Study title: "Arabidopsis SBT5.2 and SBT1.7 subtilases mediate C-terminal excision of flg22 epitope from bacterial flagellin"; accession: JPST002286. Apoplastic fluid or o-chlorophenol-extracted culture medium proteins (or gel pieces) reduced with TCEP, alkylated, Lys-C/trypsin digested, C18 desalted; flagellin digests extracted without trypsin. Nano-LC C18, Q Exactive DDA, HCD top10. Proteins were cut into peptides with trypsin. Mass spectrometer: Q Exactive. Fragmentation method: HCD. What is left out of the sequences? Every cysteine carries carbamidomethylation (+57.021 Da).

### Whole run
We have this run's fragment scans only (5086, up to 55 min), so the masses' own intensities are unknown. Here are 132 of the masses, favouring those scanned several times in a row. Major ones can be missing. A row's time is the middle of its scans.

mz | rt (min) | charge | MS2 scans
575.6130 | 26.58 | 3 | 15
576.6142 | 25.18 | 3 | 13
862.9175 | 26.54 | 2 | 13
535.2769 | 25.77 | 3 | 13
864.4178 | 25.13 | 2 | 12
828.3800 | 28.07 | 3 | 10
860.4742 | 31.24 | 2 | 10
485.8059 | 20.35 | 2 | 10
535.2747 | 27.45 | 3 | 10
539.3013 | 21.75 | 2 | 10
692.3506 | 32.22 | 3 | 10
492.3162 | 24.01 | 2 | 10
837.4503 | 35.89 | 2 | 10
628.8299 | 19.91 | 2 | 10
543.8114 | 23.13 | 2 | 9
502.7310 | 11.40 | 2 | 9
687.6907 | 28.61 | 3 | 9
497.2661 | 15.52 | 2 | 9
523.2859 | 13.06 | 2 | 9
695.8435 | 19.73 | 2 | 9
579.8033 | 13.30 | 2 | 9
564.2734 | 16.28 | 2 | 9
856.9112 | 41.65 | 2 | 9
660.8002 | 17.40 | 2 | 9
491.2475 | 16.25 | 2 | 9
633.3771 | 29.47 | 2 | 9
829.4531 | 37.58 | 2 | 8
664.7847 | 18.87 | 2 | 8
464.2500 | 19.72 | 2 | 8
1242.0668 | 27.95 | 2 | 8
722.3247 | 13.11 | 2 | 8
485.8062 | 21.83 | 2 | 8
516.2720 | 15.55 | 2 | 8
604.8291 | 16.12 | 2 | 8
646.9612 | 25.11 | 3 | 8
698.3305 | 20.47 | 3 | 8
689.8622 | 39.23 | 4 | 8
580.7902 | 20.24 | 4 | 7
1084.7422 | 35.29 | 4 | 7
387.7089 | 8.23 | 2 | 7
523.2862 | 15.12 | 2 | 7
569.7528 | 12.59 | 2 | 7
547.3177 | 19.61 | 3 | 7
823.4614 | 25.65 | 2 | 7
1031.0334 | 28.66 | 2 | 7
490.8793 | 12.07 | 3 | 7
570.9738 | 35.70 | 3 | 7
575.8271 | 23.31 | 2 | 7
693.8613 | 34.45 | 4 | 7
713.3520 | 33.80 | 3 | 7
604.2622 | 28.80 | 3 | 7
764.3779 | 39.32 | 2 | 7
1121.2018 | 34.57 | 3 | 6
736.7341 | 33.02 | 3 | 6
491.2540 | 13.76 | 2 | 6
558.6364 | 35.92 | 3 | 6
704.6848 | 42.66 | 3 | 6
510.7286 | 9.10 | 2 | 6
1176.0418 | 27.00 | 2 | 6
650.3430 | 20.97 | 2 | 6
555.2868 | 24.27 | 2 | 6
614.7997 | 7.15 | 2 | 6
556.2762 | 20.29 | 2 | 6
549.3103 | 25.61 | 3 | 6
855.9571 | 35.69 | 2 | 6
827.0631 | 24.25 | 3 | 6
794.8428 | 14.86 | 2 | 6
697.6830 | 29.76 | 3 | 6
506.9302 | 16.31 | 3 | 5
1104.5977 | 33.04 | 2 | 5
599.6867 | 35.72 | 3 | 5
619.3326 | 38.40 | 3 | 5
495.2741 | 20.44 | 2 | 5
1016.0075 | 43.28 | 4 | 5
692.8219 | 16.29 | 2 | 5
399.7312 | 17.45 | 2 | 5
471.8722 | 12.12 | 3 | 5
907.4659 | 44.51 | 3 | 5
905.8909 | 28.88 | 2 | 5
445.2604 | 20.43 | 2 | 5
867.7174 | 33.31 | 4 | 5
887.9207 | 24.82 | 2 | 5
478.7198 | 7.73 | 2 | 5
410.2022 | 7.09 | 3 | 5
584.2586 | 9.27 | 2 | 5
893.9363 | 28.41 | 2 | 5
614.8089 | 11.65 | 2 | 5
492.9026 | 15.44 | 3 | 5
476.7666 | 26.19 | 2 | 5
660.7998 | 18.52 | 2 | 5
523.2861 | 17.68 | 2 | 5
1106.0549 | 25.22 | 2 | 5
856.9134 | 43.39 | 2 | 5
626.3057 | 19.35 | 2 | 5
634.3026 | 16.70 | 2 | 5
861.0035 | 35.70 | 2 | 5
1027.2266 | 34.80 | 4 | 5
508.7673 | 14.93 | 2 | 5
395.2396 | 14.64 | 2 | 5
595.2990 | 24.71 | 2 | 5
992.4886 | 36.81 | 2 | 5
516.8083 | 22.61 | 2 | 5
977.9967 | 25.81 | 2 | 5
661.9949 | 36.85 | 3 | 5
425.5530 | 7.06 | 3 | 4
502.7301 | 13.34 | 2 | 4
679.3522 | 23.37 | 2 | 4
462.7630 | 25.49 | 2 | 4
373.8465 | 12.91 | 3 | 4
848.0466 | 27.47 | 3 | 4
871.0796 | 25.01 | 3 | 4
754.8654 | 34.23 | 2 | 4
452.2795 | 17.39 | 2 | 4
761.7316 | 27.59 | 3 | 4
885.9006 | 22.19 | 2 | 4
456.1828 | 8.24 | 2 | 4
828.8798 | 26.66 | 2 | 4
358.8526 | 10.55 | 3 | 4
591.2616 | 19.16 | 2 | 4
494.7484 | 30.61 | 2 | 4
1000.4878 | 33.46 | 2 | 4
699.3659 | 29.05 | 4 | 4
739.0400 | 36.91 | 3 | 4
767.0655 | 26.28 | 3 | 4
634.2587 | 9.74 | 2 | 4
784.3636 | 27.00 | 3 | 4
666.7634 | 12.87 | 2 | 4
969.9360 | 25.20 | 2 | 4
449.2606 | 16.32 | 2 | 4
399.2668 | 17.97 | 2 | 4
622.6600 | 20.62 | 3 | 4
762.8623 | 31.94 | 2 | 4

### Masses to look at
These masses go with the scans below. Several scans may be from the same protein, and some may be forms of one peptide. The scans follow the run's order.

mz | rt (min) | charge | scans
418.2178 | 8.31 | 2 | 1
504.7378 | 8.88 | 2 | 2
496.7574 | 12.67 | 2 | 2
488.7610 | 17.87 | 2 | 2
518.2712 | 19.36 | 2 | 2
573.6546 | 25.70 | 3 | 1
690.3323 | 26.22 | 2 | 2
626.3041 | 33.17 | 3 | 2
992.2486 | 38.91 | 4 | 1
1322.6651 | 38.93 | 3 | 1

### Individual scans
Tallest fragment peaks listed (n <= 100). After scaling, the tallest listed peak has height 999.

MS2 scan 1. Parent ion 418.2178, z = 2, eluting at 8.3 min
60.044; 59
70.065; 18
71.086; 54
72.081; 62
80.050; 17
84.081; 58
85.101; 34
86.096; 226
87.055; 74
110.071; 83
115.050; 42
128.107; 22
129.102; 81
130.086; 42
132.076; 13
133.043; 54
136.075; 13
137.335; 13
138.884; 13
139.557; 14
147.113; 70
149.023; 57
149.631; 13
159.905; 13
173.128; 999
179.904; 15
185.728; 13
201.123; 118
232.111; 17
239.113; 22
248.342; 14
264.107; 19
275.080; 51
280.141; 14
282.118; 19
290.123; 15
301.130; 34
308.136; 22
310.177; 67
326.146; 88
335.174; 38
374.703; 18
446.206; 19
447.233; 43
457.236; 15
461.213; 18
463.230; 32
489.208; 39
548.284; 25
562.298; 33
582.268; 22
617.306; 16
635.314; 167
Best hit: SLSTHYK (almost certain, 99%)
Fragment matches:
173.128 → a2
86.096 → imm. L/I
635.314 → y5
201.123 → b2
326.146 → int(STH)
110.071 → imm. H
129.102 → y1-H2O
147.113 → y1
310.177 → y2
60.044 → a1
84.081 → imm. K-NH3
447.233 → y3
130.086 → y1-NH3
489.208 → int(STHY)
301.130 → int(HY)
548.284 → y4
239.113 → int(TH)
308.136 → int(STH-H2O)
374.703 → y6^2
617.306 → y5-H2O
136.075 → imm. Y
Probable co-eluting peptide: GGCVQGMK [z=2] - b2 115.050, b3 275.080, y3 335.174, y4 463.230, y5 562.298

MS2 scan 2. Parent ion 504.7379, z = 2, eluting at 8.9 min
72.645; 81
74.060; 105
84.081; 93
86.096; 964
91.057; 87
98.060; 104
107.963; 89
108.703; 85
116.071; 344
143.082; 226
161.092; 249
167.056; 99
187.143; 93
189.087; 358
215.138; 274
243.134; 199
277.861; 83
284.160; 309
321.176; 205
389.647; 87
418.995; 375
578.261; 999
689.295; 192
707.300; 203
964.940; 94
Best hit: STIEPCSSK (almost certain, 99%)
Fragment matches:
578.261 → y5
86.096 → imm. L/I
189.087 → b2
284.160 → b3-H2O
215.138 → int(TI)
161.092 → a2
321.176 → y3
707.300 → y6
243.134 → int(IE)
689.295 → y6-H2O
74.060 → imm. T
187.143 → int(TI-CO)
84.081 → imm. K-NH3

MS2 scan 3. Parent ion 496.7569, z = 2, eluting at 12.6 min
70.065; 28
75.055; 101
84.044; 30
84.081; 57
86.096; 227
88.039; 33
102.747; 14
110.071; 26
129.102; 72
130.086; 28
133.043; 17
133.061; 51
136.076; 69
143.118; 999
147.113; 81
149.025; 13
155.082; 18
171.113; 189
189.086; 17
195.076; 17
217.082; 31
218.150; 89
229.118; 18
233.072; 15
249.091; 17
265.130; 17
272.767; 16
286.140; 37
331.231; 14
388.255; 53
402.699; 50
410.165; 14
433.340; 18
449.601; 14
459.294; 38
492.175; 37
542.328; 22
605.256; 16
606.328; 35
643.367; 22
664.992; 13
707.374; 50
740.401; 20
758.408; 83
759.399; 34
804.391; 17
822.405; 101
Best hit: GIDTM[Oxidation]AGIAK (almost certain, 99%)
Fragment matches:
143.118 → a2
86.096 → imm. L/I
171.113 → b2
822.405 → y8
218.150 → y2
758.408 → y8-CH4SO
147.113 → y1
129.102 → y1-H2O
84.081 → imm. K-NH3
388.255 → y4
707.374 → y7
402.699 → y8-H2O^2
459.294 → y5
286.140 → b3
606.328 → y6
88.039 → imm. D
217.082 → int(DT)
130.086 → y1-NH3
542.328 → y6-CH4SO
229.118 → int(ID)
804.391 → y8-H2O
189.086 → int(DT-CO)
249.091 → int(TM[Oxidation])
605.256 → b6
331.231 → y3

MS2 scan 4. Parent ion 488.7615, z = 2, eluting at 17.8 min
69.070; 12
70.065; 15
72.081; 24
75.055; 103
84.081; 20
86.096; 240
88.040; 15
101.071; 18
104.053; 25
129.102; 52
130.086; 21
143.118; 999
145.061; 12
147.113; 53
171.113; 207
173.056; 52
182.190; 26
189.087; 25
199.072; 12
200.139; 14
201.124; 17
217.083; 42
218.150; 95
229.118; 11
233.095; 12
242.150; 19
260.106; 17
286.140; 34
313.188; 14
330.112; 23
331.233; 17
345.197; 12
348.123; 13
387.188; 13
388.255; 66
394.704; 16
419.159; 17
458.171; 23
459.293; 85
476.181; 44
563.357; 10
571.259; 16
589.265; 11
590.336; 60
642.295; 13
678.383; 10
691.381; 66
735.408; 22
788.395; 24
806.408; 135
Against scan 3, the neutral mass is about 15.99 Da lighter. Shared peaks include scan 3's b2, b3, y1, y2, y3, y4 and y5. Moved by the same mass: scan 3's b6 to 589.265, y6 to 590.336, y7 to 691.381, y8 to 806.408.
Best hit: GIDTMAGIAK (almost certain, 99%)
Fragment matches:
143.118 → a2
86.096 → imm. L/I
171.113 → b2
806.408 → y8
218.150 → y2
459.293 → y5
691.381 → y7
388.255 → y4
590.336 → y6
147.113 → y1
129.102 → y1-H2O
217.083 → int(DT)
286.140 → b3
189.087 → int(DT-CO)
104.053 → imm. M
788.395 → y8-H2O
330.112 → int(DTM-H2O)
130.086 → y1-NH3
84.081 → imm. K-NH3
242.150 → int(AGI)
260.106 → int(MAG)
331.233 → y3
201.124 → y2-NH3
419.159 → int(DTMA)
394.704 → y8-H2O^2
571.259 → b6-H2O
88.040 → imm. D
200.139 → y2-H2O
313.188 → int(AGIA)
387.188 → b4
348.123 → int(DTM)
233.095 → int(TM)
199.072 → int(DT-H2O)
589.265 → b6
229.118 → int(ID)

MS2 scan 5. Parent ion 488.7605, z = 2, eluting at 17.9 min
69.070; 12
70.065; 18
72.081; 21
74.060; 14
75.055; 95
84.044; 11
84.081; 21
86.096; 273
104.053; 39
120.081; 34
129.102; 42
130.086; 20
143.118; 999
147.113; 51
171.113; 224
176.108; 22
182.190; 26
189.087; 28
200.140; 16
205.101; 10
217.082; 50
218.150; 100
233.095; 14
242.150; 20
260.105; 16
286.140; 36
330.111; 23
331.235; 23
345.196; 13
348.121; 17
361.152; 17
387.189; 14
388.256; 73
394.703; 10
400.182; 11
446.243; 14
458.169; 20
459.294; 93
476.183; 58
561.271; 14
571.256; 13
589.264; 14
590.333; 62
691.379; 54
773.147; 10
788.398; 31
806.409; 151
The same precursor as scan 4 and at about the same time. The peaks in common include that scan's y1, y2, y3, y4, y5, y6, y7 and y8.
Best hit: GIDTMAGIAK (almost certain, 99%)
Fragment matches:
143.118 → a2
86.096 → imm. L/I
171.113 → b2
806.409 → y8
218.150 → y2
459.294 → y5
388.256 → y4
590.333 → y6
691.379 → y7
147.113 → y1
217.082 → int(DT)
129.102 → y1-H2O
104.053 → imm. M
286.140 → b3
788.398 → y8-H2O
189.087 → int(DT-CO)
330.111 → int(DTM-H2O)
331.235 → y3
84.081 → imm. K-NH3
130.086 → y1-NH3
242.150 → int(AGI)
361.152 → int(TMAG)
348.121 → int(DTM)
260.105 → int(MAG)
200.140 → y2-H2O
233.095 → int(TM)
74.060 → imm. T
561.271 → a6
387.189 → b4
589.264 → b6
571.256 → b6-H2O
205.101 → int(TM-CO)
394.703 → y8-H2O^2

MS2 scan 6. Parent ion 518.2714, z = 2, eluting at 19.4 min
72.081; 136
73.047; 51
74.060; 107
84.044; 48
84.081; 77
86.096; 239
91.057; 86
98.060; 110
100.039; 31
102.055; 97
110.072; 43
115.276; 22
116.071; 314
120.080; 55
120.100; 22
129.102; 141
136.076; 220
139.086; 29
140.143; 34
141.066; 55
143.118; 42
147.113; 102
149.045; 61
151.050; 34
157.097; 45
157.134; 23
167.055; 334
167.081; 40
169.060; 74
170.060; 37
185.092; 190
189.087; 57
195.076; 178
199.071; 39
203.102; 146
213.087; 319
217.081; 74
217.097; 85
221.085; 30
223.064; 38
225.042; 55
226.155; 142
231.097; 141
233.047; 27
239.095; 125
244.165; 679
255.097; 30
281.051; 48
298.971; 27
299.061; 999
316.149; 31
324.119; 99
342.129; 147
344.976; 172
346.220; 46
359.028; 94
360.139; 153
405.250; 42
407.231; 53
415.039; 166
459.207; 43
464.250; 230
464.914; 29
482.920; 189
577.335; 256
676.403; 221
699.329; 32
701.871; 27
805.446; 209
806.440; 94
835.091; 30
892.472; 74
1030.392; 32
Best hit: ETDIISVMK (about even, 50%) / something else (about even, 50%)
Fragment matches:
213.087 → b2-H2O
577.335 → y5
86.096 → imm. L/I
464.250 → y4
805.446 → y7
203.102 → a2
129.102 → y1-H2O
231.097 → b2
72.081 → imm. V
74.060 → imm. T
147.113 → y1
102.055 → a1
84.081 → imm. K-NH3
84.044 → imm. E-H2O
459.207 → b4

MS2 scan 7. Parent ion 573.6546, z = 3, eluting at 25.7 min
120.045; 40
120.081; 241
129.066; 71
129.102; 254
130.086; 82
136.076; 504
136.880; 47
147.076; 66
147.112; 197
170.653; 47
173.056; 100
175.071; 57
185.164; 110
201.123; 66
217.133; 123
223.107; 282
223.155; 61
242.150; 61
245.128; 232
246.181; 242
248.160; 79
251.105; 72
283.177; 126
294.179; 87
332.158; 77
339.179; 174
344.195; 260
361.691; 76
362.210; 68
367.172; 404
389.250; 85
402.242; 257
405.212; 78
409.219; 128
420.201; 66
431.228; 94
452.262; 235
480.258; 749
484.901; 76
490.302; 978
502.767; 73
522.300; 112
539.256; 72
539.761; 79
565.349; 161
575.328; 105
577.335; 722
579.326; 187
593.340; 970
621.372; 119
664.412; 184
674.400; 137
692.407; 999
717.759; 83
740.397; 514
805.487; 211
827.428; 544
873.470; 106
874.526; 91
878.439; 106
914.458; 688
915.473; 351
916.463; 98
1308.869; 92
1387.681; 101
Best hit: ASAHIIVLSSYSPFVK (almost certain, 99%)
Fragment matches:
692.407 → b7
490.302 → y4
593.340 → b6
480.258 → b5
577.335 → y5
914.458 → y8
827.428 → y7
740.397 → y6
136.076 → imm. Y
367.172 → b4
223.107 → int(SY-CO)
344.195 → int(PFV)
129.102 → y1-H2O
246.181 → y2
120.081 → imm. F
452.262 → a5
245.128 → int(PF)
805.487 → b8
147.112 → y1
664.412 → a7
339.179 → a4
565.349 → a6
674.400 → b7-H2O
409.219 → int(SAHI)
217.133 → int(PF-CO)
575.328 → b6-H2O
431.228 → int(SPFV)
130.086 → y1-NH3
405.212 → y7-H2O^2
332.158 → int(SPF)
251.105 → int(SY)
147.076 → int(SS-CO)
201.123 → int(LS)
175.071 → int(SS)

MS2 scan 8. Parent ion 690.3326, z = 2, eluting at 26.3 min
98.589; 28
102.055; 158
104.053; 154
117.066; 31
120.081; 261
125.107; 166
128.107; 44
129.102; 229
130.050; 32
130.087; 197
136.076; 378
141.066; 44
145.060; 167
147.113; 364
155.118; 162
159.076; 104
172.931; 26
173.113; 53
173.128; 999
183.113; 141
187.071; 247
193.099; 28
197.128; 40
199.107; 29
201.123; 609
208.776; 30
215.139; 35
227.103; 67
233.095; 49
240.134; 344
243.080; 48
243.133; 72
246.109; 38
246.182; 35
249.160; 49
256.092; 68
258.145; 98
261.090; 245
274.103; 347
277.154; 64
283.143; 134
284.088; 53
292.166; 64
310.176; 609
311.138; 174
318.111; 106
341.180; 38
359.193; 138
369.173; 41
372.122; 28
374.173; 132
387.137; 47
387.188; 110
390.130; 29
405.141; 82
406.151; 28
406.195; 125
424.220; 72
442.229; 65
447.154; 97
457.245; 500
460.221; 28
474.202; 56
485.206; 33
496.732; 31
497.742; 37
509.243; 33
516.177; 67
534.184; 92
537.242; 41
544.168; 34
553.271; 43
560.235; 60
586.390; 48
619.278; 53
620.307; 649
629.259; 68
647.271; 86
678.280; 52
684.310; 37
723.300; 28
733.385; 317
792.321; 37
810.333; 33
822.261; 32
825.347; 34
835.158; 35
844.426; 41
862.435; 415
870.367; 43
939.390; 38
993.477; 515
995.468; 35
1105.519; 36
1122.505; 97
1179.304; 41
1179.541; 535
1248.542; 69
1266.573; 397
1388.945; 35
Best hit: LSGEMEIYFYK (almost certain, 99%)
Fragment matches:
173.128 → a2
620.307 → y4
201.123 → b2
310.176 → y2
1179.541 → y9
993.477 → y7
457.245 → y3
862.435 → y6
1266.573 → y10
136.076 → imm. Y
147.113 → y1
274.103 → int(SGE)
240.134 → b3-H2O
120.081 → imm. F
187.071 → int(GE)
261.090 → int(EM)
129.102 → y1-H2O
130.087 → y1-NH3
311.138 → int(YF)
145.060 → int(SG)
102.055 → imm. E
104.053 → imm. M
183.113 → b2-H2O
359.193 → a4
283.143 → int(YF-CO)
374.173 → int(MEI)
406.195 → int(EIY)
387.188 → b4
318.111 → int(GEM)
159.076 → int(GE-CO)
258.145 → b3
447.154 → int(GEME)
647.271 → b6
405.141 → int(SGEM)
424.220 → int(IYF)
243.133 → int(EI)
256.092 → int(SGE-H2O)
629.259 → b6-H2O
277.154 → int(IY)
292.166 → y2-H2O
474.202 → int(YFY)
619.278 → a6
233.095 → int(EM-CO)
249.160 → int(IY-CO)
243.080 → int(EM-H2O)
369.173 → b4-H2O
844.426 → y6-H2O
537.242 → int(MEIY)
215.139 → int(EI-CO)
117.066 → int(SG-CO)

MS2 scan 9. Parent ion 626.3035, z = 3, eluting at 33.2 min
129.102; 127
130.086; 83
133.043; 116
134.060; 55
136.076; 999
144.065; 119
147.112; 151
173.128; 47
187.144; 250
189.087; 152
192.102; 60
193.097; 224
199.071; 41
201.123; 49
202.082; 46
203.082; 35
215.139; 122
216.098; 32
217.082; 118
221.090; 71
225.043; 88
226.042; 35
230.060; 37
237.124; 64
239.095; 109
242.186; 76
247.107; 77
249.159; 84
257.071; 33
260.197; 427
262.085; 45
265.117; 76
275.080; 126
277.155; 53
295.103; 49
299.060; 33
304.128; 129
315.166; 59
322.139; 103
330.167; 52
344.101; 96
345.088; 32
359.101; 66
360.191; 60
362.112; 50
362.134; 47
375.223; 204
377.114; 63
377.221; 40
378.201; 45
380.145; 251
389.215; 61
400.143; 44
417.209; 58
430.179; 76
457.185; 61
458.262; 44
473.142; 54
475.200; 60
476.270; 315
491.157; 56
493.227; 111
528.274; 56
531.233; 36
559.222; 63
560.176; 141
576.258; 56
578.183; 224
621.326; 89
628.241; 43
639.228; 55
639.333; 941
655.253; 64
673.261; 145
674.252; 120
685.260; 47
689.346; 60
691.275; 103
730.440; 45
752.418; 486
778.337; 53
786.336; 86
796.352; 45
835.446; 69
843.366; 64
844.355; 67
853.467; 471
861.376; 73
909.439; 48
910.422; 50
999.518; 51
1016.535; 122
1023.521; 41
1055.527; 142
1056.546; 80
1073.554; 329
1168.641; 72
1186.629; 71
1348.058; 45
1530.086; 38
Best hit: DTCNSLLGYTLYTDLK (almost certain, 99%)
Fragment matches:
136.076 → imm. Y
639.333 → y5
752.418 → y6
853.467 → y7
260.197 → y2
1073.554 → y9
476.270 → y4
380.145 → int(YTD)
187.144 → int(TL-CO)
193.097 → int(GY-CO)
578.183 → b5
375.223 → y3
189.087 → a2
147.112 → y1
673.261 → b6-H2O
560.176 → b5-H2O
304.128 → int(GYT-H2O)
129.102 → y1-H2O
275.080 → int(CN)
1016.535 → y8
215.139 → int(TL)
674.252 → b6-NH3
217.082 → b2
133.043 → imm. C(cam)
493.227 → int(LYTD)
322.139 → int(GYT)
691.275 → b6
344.101 → int(CNS-H2O)
621.326 → y5-H2O
786.336 → b7-H2O
249.159 → int(LY-CO)
130.086 → y1-NH3
247.107 → int(YT-H2O)
242.186 → y2-H2O
265.117 → int(YT)
861.376 → b8
1186.629 → y10
221.090 → int(GY)
835.446 → y7-H2O
844.355 → b8-NH3
359.101 → b3-H2O
237.124 → int(YT-CO)
843.366 → b8-H2O
377.114 → b3
475.200 → int(CNSL)
360.191 → int(YTL-H2O)
315.166 → int(NSL)
528.274 → y9-H2O^2
491.157 → b4
473.142 → b4-H2O
277.155 → int(LY)
330.167 → int(TDL)
362.112 → int(CNS)
201.123 → int(SL)
362.134 → int(YTD-H2O)
173.128 → int(SL-CO)
202.082 → int(NS)
262.085 → int(TC)
378.201 → int(YTL)
458.262 → y4-H2O
199.071 → b2-H2O

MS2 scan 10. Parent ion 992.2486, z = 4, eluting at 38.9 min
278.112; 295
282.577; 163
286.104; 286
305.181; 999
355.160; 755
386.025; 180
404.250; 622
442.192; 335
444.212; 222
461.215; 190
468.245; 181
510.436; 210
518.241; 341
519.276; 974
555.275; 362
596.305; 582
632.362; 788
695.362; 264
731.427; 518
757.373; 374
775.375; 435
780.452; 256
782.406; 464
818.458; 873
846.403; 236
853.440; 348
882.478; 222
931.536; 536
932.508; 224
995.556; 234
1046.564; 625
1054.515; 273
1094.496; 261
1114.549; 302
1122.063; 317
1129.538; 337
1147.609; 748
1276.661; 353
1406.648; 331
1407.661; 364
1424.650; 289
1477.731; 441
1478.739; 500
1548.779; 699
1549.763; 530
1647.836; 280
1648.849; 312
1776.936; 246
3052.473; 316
Best hit: TSDTLGSIADSVYGGLVSPEQIQVANSETDLSVLDVGTK (highly likely, 90%)
Fragment matches:
305.181 → y3
519.276 → y5
818.458 → y8
632.362 → y6
355.160 → int(PEQ)
1147.609 → y11
1548.779 → y15
1046.564 → y10
404.250 → y4
596.305 → int(PEQIQ)
931.536 → y9
731.427 → y7
1478.739 → y14 M+1
1477.731 → y14
775.375 → b8
757.373 → b8-H2O
1407.661 → b15-H2O M+1
1276.661 → y12
518.241 → b5
1129.538 → b12-H2O
442.192 → int(SPEQ)
1406.648 → b15-H2O
1122.063 → y21^2
1648.849 → y16 M+1
278.112 → int(YGG)
1424.650 → b15
286.104 → b3-H2O
1647.836 → y16
846.403 → b9
468.245 → int(PEQI)

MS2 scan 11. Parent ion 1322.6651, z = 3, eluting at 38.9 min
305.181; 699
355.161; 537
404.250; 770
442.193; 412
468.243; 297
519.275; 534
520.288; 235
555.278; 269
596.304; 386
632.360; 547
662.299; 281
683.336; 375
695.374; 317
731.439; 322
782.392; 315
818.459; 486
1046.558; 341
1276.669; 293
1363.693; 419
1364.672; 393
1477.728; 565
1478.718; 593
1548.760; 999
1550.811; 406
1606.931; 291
The same neutral mass as scan 10, in a different charge state and at about the same time. The peaks in common include that scan's y5, y6, y7, y8, y10, y12, y14 and y15.
Best hit: TSDTLGSIADSVYGGLVSPEQIQVANSETDLSVLDVGTK (highly likely, 90%)
Fragment matches:
1548.760 → y15
404.250 → y4
305.181 → y3
1477.728 → y14
632.360 → y6
355.161 → int(PEQ)
519.275 → y5
818.459 → y8
1363.693 → y13
442.193 → int(SPEQ)
596.304 → int(PEQIQ)
1046.558 → y10
731.439 → y7
695.374 → int(PEQIQV)
468.243 → int(PEQI)
1276.669 → y12
662.299 → b7

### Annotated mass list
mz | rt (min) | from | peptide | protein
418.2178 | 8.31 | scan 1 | SLSTHYK | LYM3
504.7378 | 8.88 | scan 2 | STIEPCSSK | LYM3
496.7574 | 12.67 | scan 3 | GIDTM[Oxidation]AGIAK | LYM3
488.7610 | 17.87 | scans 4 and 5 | GIDTMAGIAK | LYM3
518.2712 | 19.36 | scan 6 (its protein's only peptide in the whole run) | ETDIISVMK (only a guess) | Sulfate transporter 1.3-like (A0A1U7Y7M6), if the peptide is right (rests on one peptide)
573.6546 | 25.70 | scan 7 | ASAHIIVLSSYSPFVK | PAP26
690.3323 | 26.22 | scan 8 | LSGEMEIYFYK | KTI6
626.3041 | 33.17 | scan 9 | DTCNSLLGYTLYTDLK | LYM3
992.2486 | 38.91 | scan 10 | TSDTLGSIADSVYGGLVSPEQIQVANSETDLSVLDVGTK | LYM3
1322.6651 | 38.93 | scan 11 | TSDTLGSIADSVYGGLVSPEQIQVANSETDLSVLDVGTK | LYM3

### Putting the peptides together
- Scans 1, 2, 3, 4, 5, 9, 10 and 11: 5 peptides of LysM domain-containing GPI-anchored protein 3 (LYM3, Q6NPN4, Arabidopsis thaliana). These scans cover residues 26-50, 104-110, 113-151 and 179-188 of its 423 residues.